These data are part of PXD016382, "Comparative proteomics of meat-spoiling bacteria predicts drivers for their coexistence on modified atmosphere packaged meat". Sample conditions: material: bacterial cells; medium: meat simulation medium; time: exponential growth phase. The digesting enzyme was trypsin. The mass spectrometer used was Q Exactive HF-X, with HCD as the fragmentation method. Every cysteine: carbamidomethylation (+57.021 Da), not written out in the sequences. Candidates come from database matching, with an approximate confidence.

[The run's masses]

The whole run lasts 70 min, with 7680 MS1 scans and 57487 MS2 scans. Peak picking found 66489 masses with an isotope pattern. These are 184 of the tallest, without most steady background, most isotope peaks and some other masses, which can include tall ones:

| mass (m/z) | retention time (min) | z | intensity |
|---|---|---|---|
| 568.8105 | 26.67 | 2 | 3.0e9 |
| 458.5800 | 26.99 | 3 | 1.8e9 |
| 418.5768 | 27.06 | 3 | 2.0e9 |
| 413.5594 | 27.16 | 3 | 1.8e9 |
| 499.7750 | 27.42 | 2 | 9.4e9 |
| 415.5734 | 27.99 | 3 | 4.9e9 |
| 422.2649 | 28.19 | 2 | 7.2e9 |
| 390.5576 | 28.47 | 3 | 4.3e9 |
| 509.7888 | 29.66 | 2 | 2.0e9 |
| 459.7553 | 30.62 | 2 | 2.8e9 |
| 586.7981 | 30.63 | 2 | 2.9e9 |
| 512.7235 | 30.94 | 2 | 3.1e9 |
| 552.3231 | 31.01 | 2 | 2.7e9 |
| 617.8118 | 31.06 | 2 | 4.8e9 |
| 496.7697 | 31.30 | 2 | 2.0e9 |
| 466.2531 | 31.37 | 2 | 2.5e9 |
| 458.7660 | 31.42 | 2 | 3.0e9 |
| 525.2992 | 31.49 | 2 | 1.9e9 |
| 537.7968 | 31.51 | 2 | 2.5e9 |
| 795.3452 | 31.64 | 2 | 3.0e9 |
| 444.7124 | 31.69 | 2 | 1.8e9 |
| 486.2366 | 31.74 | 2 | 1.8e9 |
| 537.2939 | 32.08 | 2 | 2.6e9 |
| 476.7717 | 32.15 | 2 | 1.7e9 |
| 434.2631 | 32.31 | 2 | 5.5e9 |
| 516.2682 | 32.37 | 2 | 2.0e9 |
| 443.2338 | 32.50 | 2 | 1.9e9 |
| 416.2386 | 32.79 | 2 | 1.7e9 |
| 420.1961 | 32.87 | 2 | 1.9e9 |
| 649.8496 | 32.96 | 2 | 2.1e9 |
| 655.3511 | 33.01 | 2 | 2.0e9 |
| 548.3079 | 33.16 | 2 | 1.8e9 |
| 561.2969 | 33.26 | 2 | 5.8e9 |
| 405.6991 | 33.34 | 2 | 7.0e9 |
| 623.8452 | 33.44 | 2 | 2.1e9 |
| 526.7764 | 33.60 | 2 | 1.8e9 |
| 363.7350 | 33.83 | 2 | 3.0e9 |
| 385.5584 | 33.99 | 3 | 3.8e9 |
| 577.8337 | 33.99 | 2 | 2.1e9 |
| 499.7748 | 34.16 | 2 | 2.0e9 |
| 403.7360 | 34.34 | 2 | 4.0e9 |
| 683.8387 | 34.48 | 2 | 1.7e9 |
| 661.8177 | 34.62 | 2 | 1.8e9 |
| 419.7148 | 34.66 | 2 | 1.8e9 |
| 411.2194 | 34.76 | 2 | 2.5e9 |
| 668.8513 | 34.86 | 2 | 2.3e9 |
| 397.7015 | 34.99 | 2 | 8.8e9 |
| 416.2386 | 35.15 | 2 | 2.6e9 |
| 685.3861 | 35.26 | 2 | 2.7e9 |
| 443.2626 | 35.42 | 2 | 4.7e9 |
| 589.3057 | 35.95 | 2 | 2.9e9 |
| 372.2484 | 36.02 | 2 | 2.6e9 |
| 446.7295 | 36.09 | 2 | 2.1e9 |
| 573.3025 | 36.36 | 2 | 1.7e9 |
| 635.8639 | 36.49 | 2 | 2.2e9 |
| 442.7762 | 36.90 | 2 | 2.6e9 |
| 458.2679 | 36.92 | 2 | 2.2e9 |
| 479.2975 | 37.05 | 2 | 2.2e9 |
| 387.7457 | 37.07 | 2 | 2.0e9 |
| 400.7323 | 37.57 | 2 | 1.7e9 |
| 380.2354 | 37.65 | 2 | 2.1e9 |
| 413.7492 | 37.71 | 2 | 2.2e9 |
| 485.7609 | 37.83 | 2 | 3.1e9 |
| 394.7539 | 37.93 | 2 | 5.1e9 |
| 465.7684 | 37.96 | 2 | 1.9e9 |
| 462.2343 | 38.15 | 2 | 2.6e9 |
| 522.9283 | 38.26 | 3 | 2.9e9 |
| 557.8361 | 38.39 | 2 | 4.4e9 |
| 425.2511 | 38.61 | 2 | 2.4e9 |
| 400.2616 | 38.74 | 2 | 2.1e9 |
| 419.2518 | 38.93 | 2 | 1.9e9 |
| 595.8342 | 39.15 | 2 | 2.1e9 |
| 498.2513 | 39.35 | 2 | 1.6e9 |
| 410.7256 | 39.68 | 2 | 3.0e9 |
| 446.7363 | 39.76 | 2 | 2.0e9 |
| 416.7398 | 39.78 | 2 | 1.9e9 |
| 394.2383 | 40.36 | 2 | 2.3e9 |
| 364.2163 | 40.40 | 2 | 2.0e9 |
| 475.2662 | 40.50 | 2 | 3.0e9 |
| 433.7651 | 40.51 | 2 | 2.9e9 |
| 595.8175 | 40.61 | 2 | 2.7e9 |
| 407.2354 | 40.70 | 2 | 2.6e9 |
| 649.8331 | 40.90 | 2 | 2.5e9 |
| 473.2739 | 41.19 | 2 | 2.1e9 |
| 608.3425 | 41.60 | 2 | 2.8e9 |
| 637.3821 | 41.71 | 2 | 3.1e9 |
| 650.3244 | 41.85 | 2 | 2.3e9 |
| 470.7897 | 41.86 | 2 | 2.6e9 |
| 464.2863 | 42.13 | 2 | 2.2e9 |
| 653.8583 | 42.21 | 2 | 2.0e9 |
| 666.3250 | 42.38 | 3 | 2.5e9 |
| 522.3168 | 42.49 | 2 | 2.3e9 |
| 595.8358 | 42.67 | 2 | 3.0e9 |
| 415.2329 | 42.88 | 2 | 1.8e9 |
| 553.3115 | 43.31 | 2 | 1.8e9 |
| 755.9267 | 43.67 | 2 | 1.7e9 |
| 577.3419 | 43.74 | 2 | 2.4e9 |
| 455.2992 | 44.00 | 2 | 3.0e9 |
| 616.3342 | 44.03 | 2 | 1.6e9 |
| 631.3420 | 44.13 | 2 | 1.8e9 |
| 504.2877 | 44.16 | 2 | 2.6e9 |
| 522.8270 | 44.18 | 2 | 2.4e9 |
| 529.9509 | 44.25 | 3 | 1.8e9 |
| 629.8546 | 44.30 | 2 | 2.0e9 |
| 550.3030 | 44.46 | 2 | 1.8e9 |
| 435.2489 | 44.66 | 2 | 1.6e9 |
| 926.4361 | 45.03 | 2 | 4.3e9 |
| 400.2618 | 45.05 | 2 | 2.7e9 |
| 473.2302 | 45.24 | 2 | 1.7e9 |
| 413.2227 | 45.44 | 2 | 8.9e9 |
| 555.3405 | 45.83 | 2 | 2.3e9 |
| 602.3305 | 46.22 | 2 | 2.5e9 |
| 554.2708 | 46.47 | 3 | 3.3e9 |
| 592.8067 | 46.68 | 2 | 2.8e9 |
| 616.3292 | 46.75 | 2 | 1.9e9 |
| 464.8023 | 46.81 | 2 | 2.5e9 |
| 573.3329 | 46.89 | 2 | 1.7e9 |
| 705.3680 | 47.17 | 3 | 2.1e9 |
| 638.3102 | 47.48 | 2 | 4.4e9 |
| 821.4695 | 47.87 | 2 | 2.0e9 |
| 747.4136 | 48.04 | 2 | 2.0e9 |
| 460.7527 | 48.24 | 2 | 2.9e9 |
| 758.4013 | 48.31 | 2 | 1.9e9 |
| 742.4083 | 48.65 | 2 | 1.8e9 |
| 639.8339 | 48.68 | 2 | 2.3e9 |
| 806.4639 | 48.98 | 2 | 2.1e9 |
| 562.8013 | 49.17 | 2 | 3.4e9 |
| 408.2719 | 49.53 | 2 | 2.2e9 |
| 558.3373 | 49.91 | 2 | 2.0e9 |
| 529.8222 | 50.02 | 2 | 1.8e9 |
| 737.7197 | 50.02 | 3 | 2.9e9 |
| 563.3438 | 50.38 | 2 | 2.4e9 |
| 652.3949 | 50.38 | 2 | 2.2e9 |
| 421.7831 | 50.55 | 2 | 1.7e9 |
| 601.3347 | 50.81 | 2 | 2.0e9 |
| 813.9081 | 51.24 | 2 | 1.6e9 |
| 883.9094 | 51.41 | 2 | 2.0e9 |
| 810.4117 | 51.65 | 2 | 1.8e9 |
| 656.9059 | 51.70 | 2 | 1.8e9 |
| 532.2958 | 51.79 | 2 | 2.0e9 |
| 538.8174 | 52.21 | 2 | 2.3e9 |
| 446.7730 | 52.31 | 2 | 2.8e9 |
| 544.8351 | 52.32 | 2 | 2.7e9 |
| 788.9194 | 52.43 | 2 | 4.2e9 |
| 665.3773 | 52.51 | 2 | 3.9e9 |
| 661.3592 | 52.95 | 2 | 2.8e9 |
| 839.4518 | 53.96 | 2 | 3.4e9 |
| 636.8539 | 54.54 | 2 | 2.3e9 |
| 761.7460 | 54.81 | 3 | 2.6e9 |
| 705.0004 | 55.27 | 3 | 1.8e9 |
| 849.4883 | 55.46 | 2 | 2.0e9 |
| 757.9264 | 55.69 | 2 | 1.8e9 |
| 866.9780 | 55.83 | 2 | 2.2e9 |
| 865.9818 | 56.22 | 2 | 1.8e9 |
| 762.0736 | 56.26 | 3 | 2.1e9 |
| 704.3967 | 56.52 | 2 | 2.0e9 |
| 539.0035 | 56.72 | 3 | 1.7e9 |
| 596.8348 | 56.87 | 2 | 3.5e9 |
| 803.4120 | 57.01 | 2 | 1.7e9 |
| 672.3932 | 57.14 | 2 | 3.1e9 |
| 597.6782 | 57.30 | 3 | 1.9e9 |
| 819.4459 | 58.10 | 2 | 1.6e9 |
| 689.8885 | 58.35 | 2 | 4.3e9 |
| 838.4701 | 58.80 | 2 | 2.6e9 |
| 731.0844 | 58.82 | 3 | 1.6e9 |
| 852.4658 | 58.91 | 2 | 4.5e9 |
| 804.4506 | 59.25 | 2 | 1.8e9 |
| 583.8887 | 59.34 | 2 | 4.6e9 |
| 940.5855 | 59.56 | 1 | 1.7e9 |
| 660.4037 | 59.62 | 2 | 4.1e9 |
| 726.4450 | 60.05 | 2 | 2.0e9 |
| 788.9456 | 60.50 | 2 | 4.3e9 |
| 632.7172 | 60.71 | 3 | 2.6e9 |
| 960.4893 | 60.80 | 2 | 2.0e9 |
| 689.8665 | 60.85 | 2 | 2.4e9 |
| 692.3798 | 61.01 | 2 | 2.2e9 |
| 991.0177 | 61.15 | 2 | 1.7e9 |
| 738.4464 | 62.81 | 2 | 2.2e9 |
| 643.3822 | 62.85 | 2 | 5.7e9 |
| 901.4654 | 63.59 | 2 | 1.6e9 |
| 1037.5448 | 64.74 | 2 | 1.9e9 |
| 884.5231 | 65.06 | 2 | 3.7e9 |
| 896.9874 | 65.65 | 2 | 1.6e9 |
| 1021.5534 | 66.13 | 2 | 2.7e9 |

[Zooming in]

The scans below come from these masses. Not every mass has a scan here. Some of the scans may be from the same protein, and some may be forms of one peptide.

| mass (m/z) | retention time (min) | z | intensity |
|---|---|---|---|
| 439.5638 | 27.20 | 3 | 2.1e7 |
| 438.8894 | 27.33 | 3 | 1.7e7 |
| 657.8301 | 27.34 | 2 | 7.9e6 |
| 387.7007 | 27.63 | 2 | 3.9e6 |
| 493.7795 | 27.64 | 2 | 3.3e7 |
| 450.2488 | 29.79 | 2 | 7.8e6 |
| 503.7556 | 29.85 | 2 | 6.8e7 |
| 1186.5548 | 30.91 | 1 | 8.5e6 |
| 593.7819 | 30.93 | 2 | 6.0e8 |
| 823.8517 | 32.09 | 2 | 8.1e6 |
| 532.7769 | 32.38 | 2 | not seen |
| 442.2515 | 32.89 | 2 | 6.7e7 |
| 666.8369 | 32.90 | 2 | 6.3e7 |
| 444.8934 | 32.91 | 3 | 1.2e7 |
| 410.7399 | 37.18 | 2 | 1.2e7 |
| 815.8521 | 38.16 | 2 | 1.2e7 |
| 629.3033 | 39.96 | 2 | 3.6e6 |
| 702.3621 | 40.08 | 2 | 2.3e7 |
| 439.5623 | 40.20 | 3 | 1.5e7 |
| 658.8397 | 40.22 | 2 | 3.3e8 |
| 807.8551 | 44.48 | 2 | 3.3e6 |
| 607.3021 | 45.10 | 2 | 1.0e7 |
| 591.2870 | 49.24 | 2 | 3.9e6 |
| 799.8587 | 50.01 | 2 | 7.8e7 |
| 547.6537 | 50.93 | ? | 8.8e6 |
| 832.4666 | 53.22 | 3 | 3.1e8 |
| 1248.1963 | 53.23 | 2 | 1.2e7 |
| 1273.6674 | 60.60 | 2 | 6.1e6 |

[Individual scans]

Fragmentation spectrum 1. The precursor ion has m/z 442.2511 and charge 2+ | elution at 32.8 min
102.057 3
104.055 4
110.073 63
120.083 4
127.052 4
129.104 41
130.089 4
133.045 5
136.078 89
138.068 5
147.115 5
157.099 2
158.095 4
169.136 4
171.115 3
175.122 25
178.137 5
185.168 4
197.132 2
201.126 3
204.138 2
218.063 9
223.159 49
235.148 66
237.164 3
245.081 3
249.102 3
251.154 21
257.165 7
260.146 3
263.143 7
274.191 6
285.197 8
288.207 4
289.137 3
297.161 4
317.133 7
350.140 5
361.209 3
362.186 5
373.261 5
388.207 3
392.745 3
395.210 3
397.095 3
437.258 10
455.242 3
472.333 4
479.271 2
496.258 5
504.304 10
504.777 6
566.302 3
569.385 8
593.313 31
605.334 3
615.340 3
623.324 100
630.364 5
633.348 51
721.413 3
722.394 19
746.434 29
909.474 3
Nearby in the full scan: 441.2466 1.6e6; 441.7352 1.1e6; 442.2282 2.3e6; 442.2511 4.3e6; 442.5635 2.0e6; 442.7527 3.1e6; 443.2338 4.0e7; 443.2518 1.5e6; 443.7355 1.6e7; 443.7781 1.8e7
Proposed peptides: {"HIEVMVR": "99%"}
From: DNA-directed RNA polymerase subunit beta' (rpoC, A0A1D2KGW4)
Interpreted peaks: 110.073 [H immonium]; 633.348 [y5]; 223.159 [a2]; 746.434 [y6]; 175.122 [y1]; 251.154 [b2]; 504.304 [y4]; 257.165 [y2-NH3]; 274.191 [y2]; 362.186 [b3-H2O]; 158.095 [y1-NH3]; 104.055 [M immonium]; 102.057 [E immonium]; 615.340 [y5-H2O]; 388.207 [y3-NH3]; 479.271 [b4]
Further peaks fit a co-eluting peptide: YVGEYVR (2+), giving 263.143 [b2]; 437.258 [y3]; 566.302 [y4]; 623.324 [y5]; 722.394 [y6]

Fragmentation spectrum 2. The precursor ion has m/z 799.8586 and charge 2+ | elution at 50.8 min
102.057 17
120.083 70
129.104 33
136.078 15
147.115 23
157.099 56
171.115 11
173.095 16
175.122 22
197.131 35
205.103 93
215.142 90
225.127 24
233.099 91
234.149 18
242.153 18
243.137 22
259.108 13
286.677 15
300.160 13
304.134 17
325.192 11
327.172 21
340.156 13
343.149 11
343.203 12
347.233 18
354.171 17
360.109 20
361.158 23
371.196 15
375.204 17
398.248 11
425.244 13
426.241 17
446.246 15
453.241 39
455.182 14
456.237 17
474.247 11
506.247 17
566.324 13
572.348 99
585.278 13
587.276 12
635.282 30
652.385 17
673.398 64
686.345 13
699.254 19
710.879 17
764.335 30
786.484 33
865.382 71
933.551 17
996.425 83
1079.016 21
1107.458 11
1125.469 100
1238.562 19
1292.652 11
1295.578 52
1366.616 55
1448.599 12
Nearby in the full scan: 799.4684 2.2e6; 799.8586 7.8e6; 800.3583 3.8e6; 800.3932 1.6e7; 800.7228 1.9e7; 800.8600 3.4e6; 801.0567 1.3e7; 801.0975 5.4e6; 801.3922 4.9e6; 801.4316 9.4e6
Proposed peptides: {"TMAGLEMTEEMAER": "99%"}
From: Fe-S cluster assembly ATPase SufC (sufC, A0A291KH10)
Interpreted peaks: 1125.469 [y9]; 205.103 [a2]; 233.099 [b2]; 215.142 [int(LE-CO)]; 996.425 [y8]; 865.382 [y7]; 1366.616 [y12]; 1295.578 [y11]; 764.335 [y6]; 225.127 [int(LE-H2O)]; 361.158 [b4]; 175.122 [y1]; 243.137 [int(LE)]; 1238.562 [y10]; 242.153 [int(AGL)]; 304.134 [b3]; 375.204 [y3]; 506.247 [y4]; 102.057 [E immonium]; 456.237 [b5-H2O]; 371.196 [int(AGLE)]; 446.246 [a5]; 585.278 [b6-H2O]; 300.160 [int(GLE)]; 171.115 [int(GL)]; 343.149 [b4-H2O]; 1107.458 [y9-H2O]; 474.247 [b5]

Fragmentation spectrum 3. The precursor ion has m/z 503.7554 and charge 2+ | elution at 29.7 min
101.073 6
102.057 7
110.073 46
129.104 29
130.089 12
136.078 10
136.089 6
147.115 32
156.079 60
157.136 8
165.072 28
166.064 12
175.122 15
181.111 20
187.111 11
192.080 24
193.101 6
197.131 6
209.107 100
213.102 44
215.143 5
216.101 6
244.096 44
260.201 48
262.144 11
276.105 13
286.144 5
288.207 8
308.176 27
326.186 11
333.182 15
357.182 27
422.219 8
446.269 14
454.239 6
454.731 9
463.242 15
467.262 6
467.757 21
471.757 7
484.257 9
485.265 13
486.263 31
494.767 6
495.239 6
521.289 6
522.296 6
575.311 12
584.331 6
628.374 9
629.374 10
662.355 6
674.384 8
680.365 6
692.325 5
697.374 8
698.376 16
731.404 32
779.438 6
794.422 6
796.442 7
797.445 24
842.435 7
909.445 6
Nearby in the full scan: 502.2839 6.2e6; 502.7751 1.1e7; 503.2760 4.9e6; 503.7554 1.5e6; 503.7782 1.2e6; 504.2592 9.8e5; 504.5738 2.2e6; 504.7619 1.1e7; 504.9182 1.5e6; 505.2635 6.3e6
Proposed peptides: {"M(ox)QGVEIADK": "99%"}
From: DNA-directed RNA polymerase subunit beta' (rpoC, A0A1D2KGW4)
Interpreted peaks: 731.404 [y7]; 147.115 [y1]; 129.104 [y1-H2O]; 333.182 [y3]; 446.269 [y4]; 276.105 [b2]; 130.089 [y1-NH3]; 575.311 [y5]; 262.144 [y2]; 674.384 [y6]; 102.057 [E immonium]; 842.435 [y8-NH3]; 471.757 [p-CH4SO 2+]; 495.239 [p-NH3 2+]; 101.073 [Q immonium]

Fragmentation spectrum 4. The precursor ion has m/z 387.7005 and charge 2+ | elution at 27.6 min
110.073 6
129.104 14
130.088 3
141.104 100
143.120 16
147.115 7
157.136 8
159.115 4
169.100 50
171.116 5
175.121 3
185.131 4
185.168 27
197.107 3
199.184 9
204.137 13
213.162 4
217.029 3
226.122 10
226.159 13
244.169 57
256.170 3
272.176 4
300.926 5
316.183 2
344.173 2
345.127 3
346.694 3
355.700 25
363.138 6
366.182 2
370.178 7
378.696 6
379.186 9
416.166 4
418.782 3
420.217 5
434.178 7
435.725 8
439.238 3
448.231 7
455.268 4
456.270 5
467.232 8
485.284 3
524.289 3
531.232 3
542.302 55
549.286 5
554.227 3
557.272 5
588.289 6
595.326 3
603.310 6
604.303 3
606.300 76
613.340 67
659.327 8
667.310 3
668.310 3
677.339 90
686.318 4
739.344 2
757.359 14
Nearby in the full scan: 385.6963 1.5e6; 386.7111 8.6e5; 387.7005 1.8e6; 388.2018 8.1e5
Proposed peptides: {"PAGTGM(ox)PK": "99%"}
From: DNA-directed RNA polymerase subunit beta' (rpoC, A0A1D2KGW4)
Interpreted peaks: 141.104 [a2]; 677.339 [y7]; 606.300 [y6]; 613.340 [y7-CH4SO]; 244.169 [y2]; 542.302 [y6-CH4SO]; 169.100 [b2]; 355.700 [p-CH4SO 2+]; 129.104 [y1-H2O]; 226.159 [y2-H2O]; 226.122 [b3]; 379.186 [p-NH3 2+]; 467.232 [b6-CH4SO]; 659.327 [y7-H2O]; 448.231 [y4]; 147.115 [y1]; 378.696 [p-H2O 2+]; 363.138 [int(GTGM(ox))]; 588.289 [y6-H2O]; 130.088 [y1-NH3]; 531.232 [b6]; 366.182 [b5-H2O]

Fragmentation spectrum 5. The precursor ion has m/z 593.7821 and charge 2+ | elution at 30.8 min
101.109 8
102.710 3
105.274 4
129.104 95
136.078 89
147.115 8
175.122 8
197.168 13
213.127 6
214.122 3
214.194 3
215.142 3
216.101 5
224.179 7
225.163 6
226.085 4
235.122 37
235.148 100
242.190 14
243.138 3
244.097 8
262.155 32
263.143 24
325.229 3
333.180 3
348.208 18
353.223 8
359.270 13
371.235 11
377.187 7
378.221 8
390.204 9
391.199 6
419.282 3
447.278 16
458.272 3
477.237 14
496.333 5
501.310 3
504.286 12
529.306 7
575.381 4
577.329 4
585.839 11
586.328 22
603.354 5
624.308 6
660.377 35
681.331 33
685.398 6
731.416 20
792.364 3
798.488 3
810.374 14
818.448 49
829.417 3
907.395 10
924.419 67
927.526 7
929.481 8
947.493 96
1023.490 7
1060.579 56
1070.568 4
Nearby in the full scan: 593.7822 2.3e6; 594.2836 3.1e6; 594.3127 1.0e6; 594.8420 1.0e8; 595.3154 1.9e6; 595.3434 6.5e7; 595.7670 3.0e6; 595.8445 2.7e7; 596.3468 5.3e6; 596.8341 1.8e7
Proposed peptides: {"YVNEGFSGGEK": "99%"}
From: Fe-S cluster assembly ATPase SufC (sufC, A0A291KH10)
Interpreted peaks: 235.148 [a2]; 129.104 [y1-H2O]; 136.078 [Y immonium]; 924.419 [y9]; 681.331 [y7]; 263.143 [b2]; 810.374 [y8]; 477.237 [y5]; 907.395 [y9-NH3]; 390.204 [y4]; 101.109 [K immonium]; 147.115 [y1]; 244.097 [int(GGE)]; 377.187 [b3]; 1023.490 [y10]; 624.308 [y6]; 226.085 [int(GGE-H2O)]; 792.364 [y8-H2O]; 333.180 [y3]

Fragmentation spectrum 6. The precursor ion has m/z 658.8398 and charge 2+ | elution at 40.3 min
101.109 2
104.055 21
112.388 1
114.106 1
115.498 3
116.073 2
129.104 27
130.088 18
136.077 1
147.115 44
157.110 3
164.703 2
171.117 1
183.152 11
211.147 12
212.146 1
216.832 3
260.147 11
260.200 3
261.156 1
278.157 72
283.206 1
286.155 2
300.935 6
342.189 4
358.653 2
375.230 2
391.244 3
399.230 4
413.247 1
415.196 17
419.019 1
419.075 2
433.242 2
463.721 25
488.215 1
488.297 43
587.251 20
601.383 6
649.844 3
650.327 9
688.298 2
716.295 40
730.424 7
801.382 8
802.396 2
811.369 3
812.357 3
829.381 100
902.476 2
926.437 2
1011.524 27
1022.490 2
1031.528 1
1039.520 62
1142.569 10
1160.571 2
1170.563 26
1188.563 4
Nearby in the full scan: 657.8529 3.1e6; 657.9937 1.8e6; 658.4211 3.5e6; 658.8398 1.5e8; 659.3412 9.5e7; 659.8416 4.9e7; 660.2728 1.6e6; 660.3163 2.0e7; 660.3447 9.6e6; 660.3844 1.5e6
Proposed peptides: {"REEGDELPIMK": "99%"}
From: Fe-S cluster assembly ATPase SufC (sufC, A0A291KH10)
Interpreted peaks: 829.381 [b7]; 278.157 [y2]; 1039.520 [b9]; 147.115 [y1]; 488.297 [y4]; 716.295 [b6]; 1011.524 [a9]; 129.104 [y1-H2O]; 1170.563 [b10]; 463.721 [b8 2+]; 104.055 [M immonium]; 587.251 [b5]; 130.088 [y1-NH3]; 415.196 [b3]; 211.147 [int(LP)]; 183.152 [int(LP-CO)]; 260.147 [y2-H2O]; 1142.569 [a10]; 650.327 [p-NH3 2+]; 801.382 [a7]; 730.424 [y6]; 601.383 [y5]; 342.189 [int(PIM)]; 812.357 [b7-NH3]; 391.244 [y3]; 811.369 [b7-H2O]; 926.437 [b8]; 902.476 [y8]; 286.155 [b2]; 358.653 [b6 2+]; 688.298 [a6]; 101.109 [K immonium]; 1022.490 [b9-NH3]; 1160.571 [y10]; 1031.528 [y9]

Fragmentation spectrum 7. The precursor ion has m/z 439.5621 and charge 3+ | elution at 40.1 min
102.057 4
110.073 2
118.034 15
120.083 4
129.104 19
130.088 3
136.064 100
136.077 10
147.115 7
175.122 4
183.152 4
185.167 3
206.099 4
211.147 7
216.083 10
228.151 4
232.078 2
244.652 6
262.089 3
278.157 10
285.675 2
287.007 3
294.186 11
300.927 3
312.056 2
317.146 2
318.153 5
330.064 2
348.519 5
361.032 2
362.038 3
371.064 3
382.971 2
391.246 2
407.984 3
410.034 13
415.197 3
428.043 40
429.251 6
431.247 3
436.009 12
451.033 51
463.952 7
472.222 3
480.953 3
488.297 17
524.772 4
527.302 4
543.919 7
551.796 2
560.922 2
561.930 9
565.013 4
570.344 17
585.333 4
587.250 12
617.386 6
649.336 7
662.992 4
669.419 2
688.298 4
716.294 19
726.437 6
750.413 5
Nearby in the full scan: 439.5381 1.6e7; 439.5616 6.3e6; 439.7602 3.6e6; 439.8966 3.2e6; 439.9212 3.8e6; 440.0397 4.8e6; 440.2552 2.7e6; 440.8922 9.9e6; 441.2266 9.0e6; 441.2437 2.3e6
The same neutral mass as scan 6, at another charge and at about the same time. Recurring here: that scan's b3, b5, b6, y1, y2, y3 and y4.
Proposed peptides: {"REEGDELPIMK": "90%"}
From: Fe-S cluster assembly ATPase SufC (sufC, A0A291KH10)
Interpreted peaks: 129.104 [y1-H2O]; 716.294 [b6]; 488.297 [y4]; 587.250 [b5]; 278.157 [y2]; 147.115 [y1]; 244.652 [y4 2+]; 688.298 [a6]; 102.057 [E immonium]; 130.088 [y1-NH3]; 472.222 [b4]; 415.197 [b3]; 391.246 [y3]

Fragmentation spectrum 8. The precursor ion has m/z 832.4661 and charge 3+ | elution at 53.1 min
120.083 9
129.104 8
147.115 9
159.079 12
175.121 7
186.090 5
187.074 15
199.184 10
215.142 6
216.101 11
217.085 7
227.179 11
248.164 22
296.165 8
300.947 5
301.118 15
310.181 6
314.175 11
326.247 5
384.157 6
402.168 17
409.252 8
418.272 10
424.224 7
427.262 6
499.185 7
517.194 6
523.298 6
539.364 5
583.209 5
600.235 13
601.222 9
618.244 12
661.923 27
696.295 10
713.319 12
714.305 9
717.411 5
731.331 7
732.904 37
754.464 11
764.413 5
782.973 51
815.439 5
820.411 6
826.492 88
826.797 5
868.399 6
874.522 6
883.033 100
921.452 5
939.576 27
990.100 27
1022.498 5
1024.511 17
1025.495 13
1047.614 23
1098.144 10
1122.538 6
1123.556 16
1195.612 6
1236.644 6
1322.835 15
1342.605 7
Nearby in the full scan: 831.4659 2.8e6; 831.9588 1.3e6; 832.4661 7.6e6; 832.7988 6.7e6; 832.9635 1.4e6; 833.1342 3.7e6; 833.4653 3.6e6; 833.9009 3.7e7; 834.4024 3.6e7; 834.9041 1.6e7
Proposed peptides: {"DANTDTILSGGQPATGRPVLLGITK": "99%"}
From: DNA-directed RNA polymerase subunit beta' (rpoC, A0A1D2KGW4)
Interpreted peaks: 883.033 [y18 2+]; 826.492 [y17 2+]; 782.973 [y16 2+]; 990.100 [y20 2+]; 939.576 [y19 2+]; 661.923 [y13 2+]; 1047.614 [y21 2+]; 248.164 [y2]; 402.168 [b4]; 187.074 [b2]; 1322.835 [y13]; 301.118 [b3]; 600.235 [b6-H2O]; 159.079 [a2]; 713.319 [b7-H2O]; 618.244 [b6]; 216.101 [int(NT)]; 754.464 [y15 2+]; 227.179 [int(IL)]; 1098.144 [y22 2+]; 199.184 [int(IL-CO)]; 418.272 [y4]; 714.305 [b7-NH3]; 601.222 [b6-NH3]; 147.115 [y1]; 129.104 [y1-H2O]; 217.085 [int(TD)]; 731.331 [b7]; 499.185 [b5-H2O]; 874.522 [y18-NH3 2+]; 517.194 [b5]; 384.157 [b4-H2O]; 215.142 [int(TI)]; 186.090 [int(AN)]; 826.797 [p-NH3 3+]; 326.247 [int(VLL)]
Further peaks fit a co-eluting peptide: VDVIITTTGDGMTLAR (2+), giving 175.121 [y1]; 314.175 [b3]; 427.262 [b4]; 820.411 [y8]; 1123.556 [y11]; 1236.644 [y12]

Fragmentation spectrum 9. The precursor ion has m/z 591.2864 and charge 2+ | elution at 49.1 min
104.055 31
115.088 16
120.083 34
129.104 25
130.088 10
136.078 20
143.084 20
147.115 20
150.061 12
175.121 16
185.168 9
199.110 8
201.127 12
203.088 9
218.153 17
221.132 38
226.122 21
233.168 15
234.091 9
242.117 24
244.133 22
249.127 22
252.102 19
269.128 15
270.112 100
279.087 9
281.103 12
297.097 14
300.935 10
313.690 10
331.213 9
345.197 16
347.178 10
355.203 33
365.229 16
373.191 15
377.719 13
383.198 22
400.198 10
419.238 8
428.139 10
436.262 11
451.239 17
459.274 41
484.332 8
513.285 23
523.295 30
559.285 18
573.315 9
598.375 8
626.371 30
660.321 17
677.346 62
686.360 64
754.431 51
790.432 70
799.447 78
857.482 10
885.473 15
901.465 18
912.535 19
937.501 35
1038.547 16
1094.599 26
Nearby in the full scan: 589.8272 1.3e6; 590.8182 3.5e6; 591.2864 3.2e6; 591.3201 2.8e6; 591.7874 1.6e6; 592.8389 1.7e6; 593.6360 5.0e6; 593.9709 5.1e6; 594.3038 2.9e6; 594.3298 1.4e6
Proposed peptides: {"RNEILQM(ox)MM": "50%", "RNEILQMM(ox)M": "45%"}
The doubt is over which residue is modified.
From: Fe-S cluster assembly ATPase SufC (sufC, A0A291KH10)
Interpreted peaks, taking the likeliest candidate: 754.431 [b6]; 104.055 [M immonium]; 626.371 [b5]; 513.285 [b4]; 559.285 [p-CH4SO 2+]; 901.465 [b7]; 451.239 [b7 2+]; 377.719 [b6 2+]; 150.061 [y1]; 281.103 [y2]; 400.198 [b3]; 428.139 [y3]; 313.690 [b5 2+]; 598.375 [a5]

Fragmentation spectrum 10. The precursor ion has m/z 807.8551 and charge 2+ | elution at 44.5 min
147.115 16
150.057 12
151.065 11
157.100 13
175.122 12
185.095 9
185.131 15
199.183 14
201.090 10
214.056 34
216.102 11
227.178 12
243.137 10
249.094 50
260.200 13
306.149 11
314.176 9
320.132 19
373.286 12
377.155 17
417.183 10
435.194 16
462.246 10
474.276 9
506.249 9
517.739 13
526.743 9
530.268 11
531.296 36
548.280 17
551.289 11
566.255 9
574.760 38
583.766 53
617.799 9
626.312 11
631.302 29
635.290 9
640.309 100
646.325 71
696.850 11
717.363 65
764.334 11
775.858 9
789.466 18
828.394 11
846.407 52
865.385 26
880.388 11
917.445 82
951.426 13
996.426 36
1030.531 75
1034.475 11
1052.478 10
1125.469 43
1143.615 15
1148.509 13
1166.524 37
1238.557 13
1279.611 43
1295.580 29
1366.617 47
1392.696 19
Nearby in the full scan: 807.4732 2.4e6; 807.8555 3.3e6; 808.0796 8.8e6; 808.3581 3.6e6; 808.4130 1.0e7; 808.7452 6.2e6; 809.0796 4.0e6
Compared with scan 2, the neutral mass is about 15.99 Da heavier. Shared peaks include that scan's y4, y6, y7, y8, y9, y10, y11 and y12. Moved by the same mass: scan 2's b2 to 249.094, b3 to 320.132, b4 to 377.155.
Proposed peptides: {"TM(ox)AGLEMTEEMAER": "99%"}
From: Fe-S cluster assembly ATPase SufC (sufC, A0A291KH10)
Interpreted peaks: 249.094 [b2]; 1366.617 [y12]; 1125.469 [y9]; 996.426 [y8]; 1295.580 [y11]; 865.385 [y7]; 320.132 [b3]; 377.155 [b4]; 1238.557 [y10]; 175.122 [y1]; 764.334 [y6]; 185.095 [b2-CH4SO]; 506.249 [y4]; 635.290 [y5]; 775.858 [p-CH4SO 2+]

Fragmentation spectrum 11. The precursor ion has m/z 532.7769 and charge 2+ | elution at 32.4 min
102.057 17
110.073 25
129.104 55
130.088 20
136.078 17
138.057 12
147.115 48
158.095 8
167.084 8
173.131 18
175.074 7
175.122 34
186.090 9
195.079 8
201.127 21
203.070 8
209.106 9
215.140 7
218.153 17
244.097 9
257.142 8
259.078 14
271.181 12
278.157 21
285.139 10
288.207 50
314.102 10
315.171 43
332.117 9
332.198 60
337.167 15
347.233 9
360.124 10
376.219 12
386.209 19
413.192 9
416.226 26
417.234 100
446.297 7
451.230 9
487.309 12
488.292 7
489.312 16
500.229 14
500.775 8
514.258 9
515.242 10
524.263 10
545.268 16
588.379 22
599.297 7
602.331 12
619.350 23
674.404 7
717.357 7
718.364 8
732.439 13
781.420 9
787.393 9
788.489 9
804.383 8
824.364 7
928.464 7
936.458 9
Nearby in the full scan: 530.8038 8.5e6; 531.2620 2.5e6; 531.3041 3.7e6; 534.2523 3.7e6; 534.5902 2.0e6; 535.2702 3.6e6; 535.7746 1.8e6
Proposed peptides: {"KTDDVIDMK": "50%", "M(ox)NEEVVTVK": "10%"}
The evidence is split between these peptides.
From: LuxR family transcriptional regulator (BTBSAS_20084, A0A1D2L200), if the peptide is right
Interpreted peaks, taking the likeliest candidate: 147.115 [y1]; 278.157 [y2]; 130.088 [y1-NH3]; 524.263 [p-NH3 2+]; 787.393 [b7]

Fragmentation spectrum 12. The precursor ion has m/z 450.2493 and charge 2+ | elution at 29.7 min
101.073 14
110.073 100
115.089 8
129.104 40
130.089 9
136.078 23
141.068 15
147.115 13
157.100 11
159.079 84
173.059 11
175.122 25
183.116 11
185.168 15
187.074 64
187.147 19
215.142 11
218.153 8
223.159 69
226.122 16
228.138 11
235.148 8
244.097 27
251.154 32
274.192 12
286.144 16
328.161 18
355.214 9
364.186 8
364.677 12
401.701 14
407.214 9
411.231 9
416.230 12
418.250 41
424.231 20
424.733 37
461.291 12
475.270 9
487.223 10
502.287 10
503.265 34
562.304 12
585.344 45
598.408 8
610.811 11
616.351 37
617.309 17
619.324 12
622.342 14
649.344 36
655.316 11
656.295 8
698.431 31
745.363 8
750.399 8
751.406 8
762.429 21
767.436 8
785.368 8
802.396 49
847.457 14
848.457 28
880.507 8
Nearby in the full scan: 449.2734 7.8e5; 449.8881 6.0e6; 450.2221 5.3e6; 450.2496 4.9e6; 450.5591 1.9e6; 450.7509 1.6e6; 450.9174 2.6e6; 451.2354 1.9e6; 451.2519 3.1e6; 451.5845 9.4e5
Against scan 1, the neutral mass is about 16.00 Da heavier. Recurring here: that scan's b2, y1 and y2. Shifted by that mass: scan 1's y5 to 649.344, y6 to 762.429.
Proposed peptides: {"HIEVM(ox)VR": "98%"}
From: DNA-directed RNA polymerase subunit beta' (rpoC, A0A1D2KGW4)
Interpreted peaks: 110.073 [H immonium]; 223.159 [a2]; 585.344 [y5-CH4SO]; 418.250 [p-CH4SO 2+]; 649.344 [y5]; 251.154 [b2]; 698.431 [y6-CH4SO]; 175.122 [y1]; 762.429 [y6]; 274.192 [y2]; 562.304 [b5-CH4SO]; 502.287 [y4-H2O]

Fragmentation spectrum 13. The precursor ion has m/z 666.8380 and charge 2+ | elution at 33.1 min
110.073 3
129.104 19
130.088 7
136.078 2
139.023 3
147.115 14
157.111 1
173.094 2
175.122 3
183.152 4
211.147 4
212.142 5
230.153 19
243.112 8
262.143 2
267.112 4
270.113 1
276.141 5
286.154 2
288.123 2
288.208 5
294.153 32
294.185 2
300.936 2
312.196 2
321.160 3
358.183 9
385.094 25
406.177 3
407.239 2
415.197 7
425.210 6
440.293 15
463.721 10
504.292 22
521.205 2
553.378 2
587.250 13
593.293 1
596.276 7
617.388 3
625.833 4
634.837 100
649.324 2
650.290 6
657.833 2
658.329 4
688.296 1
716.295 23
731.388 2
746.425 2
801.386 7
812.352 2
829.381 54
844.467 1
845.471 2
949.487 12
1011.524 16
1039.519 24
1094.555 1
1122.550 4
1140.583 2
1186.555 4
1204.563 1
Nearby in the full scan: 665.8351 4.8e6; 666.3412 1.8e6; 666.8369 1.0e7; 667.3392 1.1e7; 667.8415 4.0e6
Compared with scan 6, the neutral mass is about 16.00 Da heavier. Shared peaks include scan 6's b2, b3, b5, b6, b7, b8 2+, b9 and y1. Moved by the same mass: scan 6's b10 to 1186.555, y2 to 294.153, y3 to 407.239, y4 to 504.292, y6 to 746.425.
Proposed peptides: {"REEGDELPIM(ox)K": "99%"}
From: Fe-S cluster assembly ATPase SufC (sufC, A0A291KH10)
Interpreted peaks: 634.837 [p-CH4SO 2+]; 829.381 [b7]; 294.153 [y2]; 1039.519 [b9]; 716.295 [b6]; 504.292 [y4]; 230.153 [y2-CH4SO]; 129.104 [y1-H2O]; 1011.524 [a9]; 440.293 [y4-CH4SO]; 147.115 [y1]; 587.250 [b5]; 463.721 [b8 2+]; 358.183 [int(PIM(ox))]; 415.197 [b3]; 130.088 [y1-NH3]; 801.386 [a7]; 276.141 [y2-H2O]; 658.329 [p-NH3 2+]; 1186.555 [b10]; 746.425 [y6]; 553.378 [y5-CH4SO]; 407.239 [y3]; 286.154 [b2]; 657.833 [p-H2O 2+]; 812.352 [b7-NH3]; 688.296 [a6]

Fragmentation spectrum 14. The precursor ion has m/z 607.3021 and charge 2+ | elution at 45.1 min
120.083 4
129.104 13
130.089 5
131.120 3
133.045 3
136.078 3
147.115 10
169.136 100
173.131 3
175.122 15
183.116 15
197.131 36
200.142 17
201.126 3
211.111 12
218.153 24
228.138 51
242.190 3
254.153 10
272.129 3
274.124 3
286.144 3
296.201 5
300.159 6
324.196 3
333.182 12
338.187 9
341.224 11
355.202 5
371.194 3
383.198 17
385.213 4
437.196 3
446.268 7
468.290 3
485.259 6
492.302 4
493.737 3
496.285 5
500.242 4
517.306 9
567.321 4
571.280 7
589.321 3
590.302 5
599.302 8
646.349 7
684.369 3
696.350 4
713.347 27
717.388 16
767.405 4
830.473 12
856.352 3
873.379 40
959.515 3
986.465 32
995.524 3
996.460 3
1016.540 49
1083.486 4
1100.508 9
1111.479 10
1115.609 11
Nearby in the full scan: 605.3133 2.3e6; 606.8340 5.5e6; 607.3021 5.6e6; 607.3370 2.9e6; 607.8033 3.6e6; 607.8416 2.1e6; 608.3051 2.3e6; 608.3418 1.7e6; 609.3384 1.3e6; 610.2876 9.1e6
Proposed peptides: {"LNLCNNFYR": "99%"}
From: LuxR family transcriptional regulator (BTBSAS_20084, A0A1D2L200)
Interpreted peaks: 228.138 [b2]; 873.379 [y6]; 986.465 [y7]; 713.347 [y5]; 200.142 [a2]; 175.122 [y1]; 211.111 [b2-NH3]; 341.224 [b3]; 338.187 [y2]; 1100.508 [y8]; 599.302 [y4]; 485.259 [y3]; 120.083 [F immonium]; 1083.486 [y8-NH3]; 493.737 [y7 2+]; 856.352 [y6-NH3]; 136.078 [Y immonium]; 437.196 [y6 2+]; 133.045 [C(cam) immonium]; 324.196 [b3-NH3]

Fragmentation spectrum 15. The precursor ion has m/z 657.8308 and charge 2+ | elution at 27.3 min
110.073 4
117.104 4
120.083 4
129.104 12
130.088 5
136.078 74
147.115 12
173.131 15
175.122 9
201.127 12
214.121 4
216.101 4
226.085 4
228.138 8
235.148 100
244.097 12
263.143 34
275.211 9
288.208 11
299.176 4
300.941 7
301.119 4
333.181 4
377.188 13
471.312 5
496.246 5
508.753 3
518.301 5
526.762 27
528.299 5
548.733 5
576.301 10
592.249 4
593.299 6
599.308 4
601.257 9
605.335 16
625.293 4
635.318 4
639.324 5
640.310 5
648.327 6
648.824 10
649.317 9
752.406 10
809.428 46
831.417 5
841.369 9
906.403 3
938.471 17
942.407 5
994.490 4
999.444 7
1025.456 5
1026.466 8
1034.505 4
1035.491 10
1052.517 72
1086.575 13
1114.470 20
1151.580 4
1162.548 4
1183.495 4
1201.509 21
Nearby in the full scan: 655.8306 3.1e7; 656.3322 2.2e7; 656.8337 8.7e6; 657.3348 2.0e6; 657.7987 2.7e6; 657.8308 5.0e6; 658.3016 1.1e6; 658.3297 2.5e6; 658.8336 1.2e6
Relative to scan 5, the neutral mass is about 128.10 Da heavier. Shared peaks include scan 5's b2, b3 and y1. Shifted by that mass: scan 5's y4 to 518.301 (y5 here), y5 to 605.335 (y6 here), y6 to 752.406 (y7 here), y7 to 809.428 (y8 here), y8 to 938.471 (y9 here).
Proposed peptides: {"YVNEGFSGGEKK": "99%"}
From: Fe-S cluster assembly ATPase SufC (sufC, A0A291KH10)
Interpreted peaks: 235.148 [a2]; 136.078 [Y immonium]; 1052.517 [y10]; 809.428 [y8]; 263.143 [b2]; 526.762 [y10 2+]; 938.471 [y9]; 605.335 [y6]; 377.188 [b3]; 244.097 [int(NE)]; 147.115 [y1]; 129.104 [y1-H2O]; 648.824 [p-H2O 2+]; 752.406 [y7]; 576.301 [y11 2+]; 1035.491 [y10-NH3]; 275.211 [y2]; 649.317 [p-NH3 2+]; 518.301 [y5]; 130.088 [y1-NH3]; 1034.505 [y10-H2O]; 226.085 [int(NE-H2O)]; 120.083 [F immonium]; 301.119 [int(NEG)]; 216.101 [int(NE-CO)]; 1151.580 [y11]; 214.121 [int(VN)]

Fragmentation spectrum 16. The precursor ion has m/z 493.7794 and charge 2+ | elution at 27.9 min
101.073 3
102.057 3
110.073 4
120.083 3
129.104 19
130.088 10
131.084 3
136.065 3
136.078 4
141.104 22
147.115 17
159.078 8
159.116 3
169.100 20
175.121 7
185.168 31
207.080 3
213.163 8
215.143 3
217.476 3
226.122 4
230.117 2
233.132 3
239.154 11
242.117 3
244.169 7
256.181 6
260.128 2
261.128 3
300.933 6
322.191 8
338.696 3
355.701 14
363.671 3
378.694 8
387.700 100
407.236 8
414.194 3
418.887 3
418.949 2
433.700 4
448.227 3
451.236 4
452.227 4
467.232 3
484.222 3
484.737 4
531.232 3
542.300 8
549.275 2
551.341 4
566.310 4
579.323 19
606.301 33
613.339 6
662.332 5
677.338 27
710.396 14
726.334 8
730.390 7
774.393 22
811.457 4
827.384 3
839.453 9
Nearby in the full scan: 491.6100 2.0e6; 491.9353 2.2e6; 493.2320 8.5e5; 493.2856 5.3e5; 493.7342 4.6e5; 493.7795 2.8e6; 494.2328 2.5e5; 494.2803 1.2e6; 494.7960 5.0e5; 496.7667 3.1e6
Relative to scan 4, the neutral mass is about 212.16 Da heavier. The two peak together, so the shorter may have broken off the longer in the ion source. Shared peaks include that scan's y1, y2, y4, y6 and y7.
Proposed peptides: {"LVPAGTGM(ox)PK": "99%"}
From: DNA-directed RNA polymerase subunit beta' (rpoC, A0A1D2KGW4)
Interpreted peaks: 387.700 [y8 2+]; 606.301 [y6]; 185.168 [a2]; 677.338 [y7]; 774.393 [y8]; 141.104 [int(PA-CO)]; 169.100 [int(PA)]; 129.104 [y1-H2O]; 147.115 [y1]; 710.396 [y8-CH4SO]; 355.701 [y8-CH4SO 2+]; 130.088 [y1-NH3]; 378.694 [y8-H2O 2+]; 159.078 [int(GT)]; 542.300 [y6-CH4SO]; 213.163 [b2]; 244.169 [y2]; 613.339 [y7-CH4SO]; 226.122 [int(PAG)]; 448.227 [y4]; 131.084 [int(GT-CO)]; 531.232 [int(PAGTGM(ox))]; 549.275 [y5]; 230.117 [int(AGT)]

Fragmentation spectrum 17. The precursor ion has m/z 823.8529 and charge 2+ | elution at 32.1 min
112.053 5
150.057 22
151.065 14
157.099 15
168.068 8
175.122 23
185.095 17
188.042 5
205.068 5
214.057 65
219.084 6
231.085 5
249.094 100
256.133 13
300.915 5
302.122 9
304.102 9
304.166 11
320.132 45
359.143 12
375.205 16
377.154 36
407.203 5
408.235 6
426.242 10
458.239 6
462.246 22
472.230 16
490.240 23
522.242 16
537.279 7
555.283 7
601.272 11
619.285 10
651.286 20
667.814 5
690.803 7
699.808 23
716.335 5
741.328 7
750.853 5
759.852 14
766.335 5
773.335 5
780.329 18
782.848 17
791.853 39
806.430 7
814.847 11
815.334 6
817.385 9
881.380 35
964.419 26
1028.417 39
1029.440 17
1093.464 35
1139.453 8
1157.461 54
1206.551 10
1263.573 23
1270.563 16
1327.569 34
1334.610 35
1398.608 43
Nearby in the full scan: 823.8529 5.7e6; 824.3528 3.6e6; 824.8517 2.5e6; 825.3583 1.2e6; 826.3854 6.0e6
Against scan 10, the neutral mass is about 32.00 Da heavier. The peaks in common include that scan's b2, b3, b4 and y1. Moved by the same mass: that scan's y8 to 1028.417, y9 to 1157.461, y11 to 1327.569, y12 to 1398.608.
Proposed peptides: {"TM(ox)AGLEMTEEM(diox)AER": "50%", "TM(ox)AGLEM(diox)TEEMAER": "35%"}
The doubt is over which residue is modified.
From: Fe-S cluster assembly ATPase SufC (sufC, A0A291KH10)
Interpreted peaks, taking the likeliest candidate: 249.094 [b2]; 1157.461 [y9]; 320.132 [b3]; 1398.608 [y12]; 791.853 [p-CH4SO 2+]; 1028.417 [y8]; 377.154 [b4]; 1327.569 [y11]; 175.122 [y1]; 699.808 [y12 2+]; 490.240 [b5]; 462.246 [a5]; 185.095 [b2-CH4SO]; 375.205 [y3]; 472.230 [b5-H2O]; 256.133 [b3-CH4SO]; 359.143 [b4-H2O]; 304.166 [y2]; 601.272 [b6-H2O]; 814.847 [p-H2O 2+]; 619.285 [b6]; 426.242 [b5-CH4SO]; 302.122 [b3-H2O]; 1139.453 [y9-H2O]; 690.803 [y12-H2O 2+]; 555.283 [b6-CH4SO]; 815.334 [p-NH3 2+]; 219.084 [int(M(ox)A)]; 231.085 [b2-H2O]

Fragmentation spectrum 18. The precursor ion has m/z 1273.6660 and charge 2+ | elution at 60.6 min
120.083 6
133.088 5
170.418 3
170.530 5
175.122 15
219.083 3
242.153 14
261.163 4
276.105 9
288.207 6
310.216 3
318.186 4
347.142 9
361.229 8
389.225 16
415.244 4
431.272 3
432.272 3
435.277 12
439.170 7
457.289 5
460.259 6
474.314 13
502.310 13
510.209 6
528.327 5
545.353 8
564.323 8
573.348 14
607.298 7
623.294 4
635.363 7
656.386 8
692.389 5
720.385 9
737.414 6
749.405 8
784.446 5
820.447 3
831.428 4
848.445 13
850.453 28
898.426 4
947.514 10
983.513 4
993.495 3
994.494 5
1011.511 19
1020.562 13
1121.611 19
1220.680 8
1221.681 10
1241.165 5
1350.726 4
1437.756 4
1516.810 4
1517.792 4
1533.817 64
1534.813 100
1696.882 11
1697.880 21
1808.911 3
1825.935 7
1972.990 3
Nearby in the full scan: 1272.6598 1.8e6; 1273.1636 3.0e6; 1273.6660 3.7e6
Proposed peptides: {"AGLFLAM(ox)QYPSEVTGITNAEFIR at M+2": "99%"}
From: Fe-S cluster assembly ATPase SufC (sufC, A0A291KH10)
Interpreted peaks: 1534.813 [y14 13C]; 1533.817 [y14]; 850.453 [y7]; 1697.880 [y15 13C]; 1121.611 [y10]; 1011.511 [b9]; 389.225 [b4]; 175.122 [y1]; 573.348 [b6]; 242.153 [b3]; 848.445 [b8]; 502.310 [b5]; 1020.562 [y9]; 474.314 [a5]; 435.277 [y3]; 1696.882 [y15]; 1221.681 [y11 13C]; 947.514 [b9-CH4SO]; 720.385 [b7]; 347.142 [int(AM(ox)Q)]; 276.105 [int(M(ox)Q)]; 361.229 [a4]; 1220.680 [y11]; 749.405 [y6]; 656.386 [b7-CH4SO]; 545.353 [a6]; 564.323 [y4]; 439.170 [int(M(ox)QY)]; 635.363 [y5]; 510.209 [int(AM(ox)QY)]; 120.083 [F immonium]; 288.207 [y2]; 994.494 [b9-NH3]; 692.389 [a7]; 784.446 [b8-CH4SO]; 261.163 [int(LF)]; 983.513 [a9]; 318.186 [int(GLF)]; 1517.792 [b15-CH4SO]; 820.447 [a8]; 219.083 [int(AM(ox))]; 993.495 [b9-H2O]; 431.272 [int(GLFL)]

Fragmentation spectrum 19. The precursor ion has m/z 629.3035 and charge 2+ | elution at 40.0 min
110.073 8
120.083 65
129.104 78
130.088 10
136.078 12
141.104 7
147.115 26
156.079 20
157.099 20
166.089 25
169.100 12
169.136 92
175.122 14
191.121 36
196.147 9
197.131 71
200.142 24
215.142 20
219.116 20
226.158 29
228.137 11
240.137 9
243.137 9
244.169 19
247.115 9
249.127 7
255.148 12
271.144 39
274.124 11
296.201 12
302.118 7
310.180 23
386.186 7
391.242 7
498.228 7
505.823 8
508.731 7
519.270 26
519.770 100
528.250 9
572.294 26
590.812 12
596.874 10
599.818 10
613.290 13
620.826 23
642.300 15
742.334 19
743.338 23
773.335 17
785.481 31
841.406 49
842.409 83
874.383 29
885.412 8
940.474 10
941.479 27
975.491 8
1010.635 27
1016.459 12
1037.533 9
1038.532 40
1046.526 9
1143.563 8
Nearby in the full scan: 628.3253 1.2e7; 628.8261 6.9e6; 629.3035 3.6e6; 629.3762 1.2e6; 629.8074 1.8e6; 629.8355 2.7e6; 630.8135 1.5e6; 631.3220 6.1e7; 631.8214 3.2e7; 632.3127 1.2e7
Proposed peptides: {"GVNLTMNSGEVH": "85%"}
From: Fe-S cluster assembly ATPase SufC (sufC, A0A291KH10)
Interpreted peaks: 129.104 [a2]; 271.144 [b3]; 874.383 [y8]; 156.079 [y1]; 157.099 [b2]; 773.335 [y7]; 642.300 [y6]; 255.148 [y2]; 528.250 [y5]; 110.073 [H immonium]

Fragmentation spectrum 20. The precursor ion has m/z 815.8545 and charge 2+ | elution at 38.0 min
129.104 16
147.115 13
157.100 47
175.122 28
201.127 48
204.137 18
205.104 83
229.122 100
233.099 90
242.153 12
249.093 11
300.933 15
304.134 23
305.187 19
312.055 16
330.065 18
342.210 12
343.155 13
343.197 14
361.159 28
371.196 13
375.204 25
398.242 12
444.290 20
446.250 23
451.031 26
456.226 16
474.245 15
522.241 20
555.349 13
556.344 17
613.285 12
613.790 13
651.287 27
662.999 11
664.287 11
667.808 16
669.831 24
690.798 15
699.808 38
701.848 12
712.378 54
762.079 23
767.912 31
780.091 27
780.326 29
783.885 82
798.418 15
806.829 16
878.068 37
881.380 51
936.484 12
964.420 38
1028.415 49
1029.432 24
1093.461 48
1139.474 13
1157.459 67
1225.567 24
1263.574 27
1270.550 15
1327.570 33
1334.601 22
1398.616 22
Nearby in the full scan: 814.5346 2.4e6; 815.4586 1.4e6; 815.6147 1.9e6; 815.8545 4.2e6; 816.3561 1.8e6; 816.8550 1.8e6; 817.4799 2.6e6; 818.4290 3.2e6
Compared with scan 10, this peptide measures about 16.00 Da heavier. Shared peaks include that scan's y1. Shifted by that mass: that scan's y4 to 522.241, y5 to 651.287, y6 to 780.326, y7 to 881.380.
Proposed peptides: {"TMAGLEM(ox)TEEM(ox)AER": "99%"}
From: Fe-S cluster assembly ATPase SufC (sufC, A0A291KH10)
Interpreted peaks: 233.099 [b2]; 205.104 [a2]; 1157.459 [y9]; 881.380 [y7]; 1028.415 [y8]; 1093.461 [y9-CH4SO]; 964.420 [y8-CH4SO]; 699.808 [y12 2+]; 1327.570 [y11]; 780.326 [y6]; 361.159 [b4]; 175.122 [y1]; 651.287 [y5]; 1263.574 [y11-CH4SO]; 375.204 [y3]; 304.134 [b3]; 446.250 [a5]; 1398.616 [y12]; 1334.601 [y12-CH4SO]; 522.241 [y4]; 667.808 [y12-CH4SO 2+]; 690.798 [y12-H2O 2+]; 1270.550 [y10]; 474.245 [b5]; 371.196 [int(AGLE)]; 242.153 [int(AGL)]; 664.287 [y11 2+]

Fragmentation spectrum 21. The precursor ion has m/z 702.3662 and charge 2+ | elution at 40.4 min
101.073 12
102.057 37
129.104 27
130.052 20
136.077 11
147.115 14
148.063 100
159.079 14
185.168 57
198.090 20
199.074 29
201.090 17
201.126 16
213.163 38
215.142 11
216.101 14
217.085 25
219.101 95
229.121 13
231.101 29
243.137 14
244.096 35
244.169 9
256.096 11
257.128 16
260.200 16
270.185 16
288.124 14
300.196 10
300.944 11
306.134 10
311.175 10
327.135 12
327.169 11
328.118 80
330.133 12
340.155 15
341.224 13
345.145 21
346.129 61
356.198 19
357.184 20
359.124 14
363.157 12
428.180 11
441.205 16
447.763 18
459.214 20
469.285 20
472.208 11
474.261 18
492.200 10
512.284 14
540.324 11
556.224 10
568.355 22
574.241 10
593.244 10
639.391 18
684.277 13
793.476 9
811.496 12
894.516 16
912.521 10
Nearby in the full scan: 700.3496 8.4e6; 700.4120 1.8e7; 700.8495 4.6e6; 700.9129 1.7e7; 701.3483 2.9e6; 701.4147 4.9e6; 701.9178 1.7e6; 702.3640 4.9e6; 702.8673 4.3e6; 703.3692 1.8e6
Proposed peptides: {"LVGAQVATATEGSAE": "99%"}
From: DNA-directed RNA polymerase subunit beta' (rpoC, A0A1D2KGW4)
Interpreted peaks: 148.063 [y1]; 219.101 [y2]; 185.168 [a2]; 213.163 [b2]; 102.057 [E immonium]; 568.355 [b6]; 345.145 [y4-H2O]; 469.285 [b5]; 198.090 [int(GSA-H2O)]; 130.052 [y1-H2O]; 356.198 [int(VGAQ)]; 639.391 [b7]; 201.090 [y2-H2O]; 270.185 [b3]; 894.516 [b10-H2O]; 257.128 [int(GAQ)]; 288.124 [y3-H2O]; 216.101 [int(GSA)]; 341.224 [b4]; 101.073 [Q immonium]; 363.157 [y4]; 912.521 [b10]; 593.244 [y6]; 306.134 [y3]; 492.200 [y5]; 793.476 [b9-H2O]

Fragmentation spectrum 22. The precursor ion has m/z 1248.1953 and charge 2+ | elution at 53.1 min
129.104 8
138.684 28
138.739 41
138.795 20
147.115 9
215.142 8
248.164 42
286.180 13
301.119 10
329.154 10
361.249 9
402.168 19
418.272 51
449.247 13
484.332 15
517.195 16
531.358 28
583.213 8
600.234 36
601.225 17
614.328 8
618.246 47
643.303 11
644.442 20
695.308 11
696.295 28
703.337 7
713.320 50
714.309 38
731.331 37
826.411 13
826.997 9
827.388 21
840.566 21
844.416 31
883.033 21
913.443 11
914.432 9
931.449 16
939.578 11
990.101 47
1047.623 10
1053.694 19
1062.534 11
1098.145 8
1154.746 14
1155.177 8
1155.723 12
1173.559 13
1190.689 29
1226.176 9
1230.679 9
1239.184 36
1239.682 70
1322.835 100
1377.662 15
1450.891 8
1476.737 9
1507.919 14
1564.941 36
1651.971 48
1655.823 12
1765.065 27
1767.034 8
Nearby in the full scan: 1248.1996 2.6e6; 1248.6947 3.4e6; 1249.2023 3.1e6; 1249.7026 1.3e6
The same neutral mass as scan 8, in a different charge state and at about the same time. Shared peaks include scan 8's y2, y4, y13, y18 2+, y19 2+, y20 2+, y21 2+ and y22 2+.
Proposed peptides: {"DANTDTILSGGQPATGRPVLLGITK": "99%"}
From: DNA-directed RNA polymerase subunit beta' (rpoC, A0A1D2KGW4)
Interpreted peaks: 1322.835 [y13]; 1239.682 [p-NH3 2+]; 418.272 [y4]; 713.320 [b7-H2O]; 1651.971 [y17]; 990.101 [y20 2+]; 618.246 [b6]; 248.164 [y2]; 714.309 [b7-NH3]; 731.331 [b7]; 1564.941 [y16]; 600.234 [b6-H2O]; 1239.184 [p-H2O 2+]; 844.416 [b8]; 1190.689 [y24 2+]; 531.358 [y5]; 1765.065 [y18]; 840.566 [y8]; 883.033 [y18 2+]; 827.388 [b8-NH3]; 644.442 [y6]; 402.168 [b4]; 1053.694 [y10]; 517.195 [b5]; 931.449 [b9]; 1507.919 [y15]; 1154.746 [y11]; 826.411 [b8-H2O]; 1173.559 [b12]; 1655.823 [b17]; 939.578 [y19 2+]; 913.443 [b9-H2O]; 1047.623 [y21 2+]; 301.119 [b3]; 361.249 [y3]; 914.432 [b9-NH3]; 147.115 [y1]; 129.104 [y1-H2O]; 215.142 [int(TI)]; 1098.145 [y22 2+]; 1450.891 [y14]; 703.337 [a7]

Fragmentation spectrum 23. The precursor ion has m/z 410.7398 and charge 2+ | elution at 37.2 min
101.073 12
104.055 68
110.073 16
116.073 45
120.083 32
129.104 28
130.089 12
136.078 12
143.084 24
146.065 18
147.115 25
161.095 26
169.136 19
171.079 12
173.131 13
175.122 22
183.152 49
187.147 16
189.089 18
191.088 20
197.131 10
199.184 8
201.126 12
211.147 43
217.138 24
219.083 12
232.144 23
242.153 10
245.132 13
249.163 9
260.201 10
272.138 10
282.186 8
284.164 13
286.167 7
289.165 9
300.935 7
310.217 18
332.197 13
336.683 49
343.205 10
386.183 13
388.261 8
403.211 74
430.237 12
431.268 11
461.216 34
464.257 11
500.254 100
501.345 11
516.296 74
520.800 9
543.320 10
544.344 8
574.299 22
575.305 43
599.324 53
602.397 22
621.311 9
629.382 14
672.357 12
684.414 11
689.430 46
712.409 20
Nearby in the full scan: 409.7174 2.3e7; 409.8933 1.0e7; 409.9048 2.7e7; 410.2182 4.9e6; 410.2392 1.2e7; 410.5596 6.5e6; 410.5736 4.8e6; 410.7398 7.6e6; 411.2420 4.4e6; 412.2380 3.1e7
Proposed peptides: {"MSTLQIK": "99%"}
From: Fe-S cluster assembly ATPase SufC (sufC, A0A291KH10)
Interpreted peaks: 104.055 [M immonium]; 689.430 [y6]; 129.104 [y1-H2O]; 147.115 [y1]; 602.397 [y5]; 191.088 [a2]; 219.083 [b2]; 101.073 [Q immonium]; 130.089 [y1-NH3]; 501.345 [y4]; 260.201 [y2]; 388.261 [y3]

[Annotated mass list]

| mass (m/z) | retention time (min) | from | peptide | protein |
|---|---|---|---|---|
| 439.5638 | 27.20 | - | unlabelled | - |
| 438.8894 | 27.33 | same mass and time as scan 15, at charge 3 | YVNEGFSGGEKK | sufC |
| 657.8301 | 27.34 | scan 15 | YVNEGFSGGEKK | sufC |
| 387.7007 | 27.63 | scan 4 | PAGTGM(ox)PK | rpoC |
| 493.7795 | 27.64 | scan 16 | LVPAGTGM(ox)PK | rpoC |
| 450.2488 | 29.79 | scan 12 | HIEVM(ox)VR | rpoC |
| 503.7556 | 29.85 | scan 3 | M(ox)QGVEIADK | rpoC |
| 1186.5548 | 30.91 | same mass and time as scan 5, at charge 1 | YVNEGFSGGEK | sufC |
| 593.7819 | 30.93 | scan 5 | YVNEGFSGGEK | sufC |
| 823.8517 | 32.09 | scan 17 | TM(ox)AGLEMTEEM(diox)AER (site uncertain) | sufC |
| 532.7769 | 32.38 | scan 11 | KTDDVIDMK (uncertain) | LuxR family transcriptional regulator (A0A1D2L200), if the peptide is right |
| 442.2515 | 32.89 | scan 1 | HIEVMVR | rpoC |
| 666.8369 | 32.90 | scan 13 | REEGDELPIM(ox)K | sufC |
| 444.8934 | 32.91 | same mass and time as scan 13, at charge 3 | REEGDELPIM(ox)K | sufC |
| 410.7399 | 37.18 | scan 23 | MSTLQIK | sufC |
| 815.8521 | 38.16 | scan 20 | TMAGLEM(ox)TEEM(ox)AER | sufC |
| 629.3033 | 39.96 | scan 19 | GVNLTMNSGEVH | sufC |
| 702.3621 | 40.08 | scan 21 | LVGAQVATATEGSAE | rpoC |
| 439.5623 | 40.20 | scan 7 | REEGDELPIMK | sufC |
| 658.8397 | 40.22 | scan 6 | REEGDELPIMK | sufC |
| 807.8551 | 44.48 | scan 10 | TM(ox)AGLEMTEEMAER | sufC |
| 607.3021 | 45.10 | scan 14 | LNLCNNFYR | LuxR family transcriptional regulator (A0A1D2L200) |
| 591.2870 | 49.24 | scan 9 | RNEILQM(ox)MM (site uncertain) | sufC |
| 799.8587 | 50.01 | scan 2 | TMAGLEMTEEMAER | sufC |
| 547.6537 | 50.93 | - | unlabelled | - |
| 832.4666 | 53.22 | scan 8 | DANTDTILSGGQPATGRPVLLGITK | rpoC |
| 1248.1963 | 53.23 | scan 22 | DANTDTILSGGQPATGRPVLLGITK | rpoC |
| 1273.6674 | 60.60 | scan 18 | AGLFLAM(ox)QYPSEVTGITNAEFIR at M+2 | sufC |

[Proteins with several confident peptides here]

- Scans 1, 3, 4, 8, 12, 16, 21 and 22: 6 peptides of DNA-directed RNA polymerase subunit beta' (rpoC, A0A1D2KGW4). These scans cover residues 1057-1072, 1101-1125, 1170-1179 and 1187-1201 of its 1201 residues.
- Scans 2, 5, 6, 7, 9, 10, 13, 15, 17, 18, 19, 20 and 23: 8 peptides of Fe-S cluster assembly ATPase SufC (sufC, A0A291KH10). These scans cover residues 3-9, 23-34, 82-104, 111-121 and 129-163 of its 262 residues.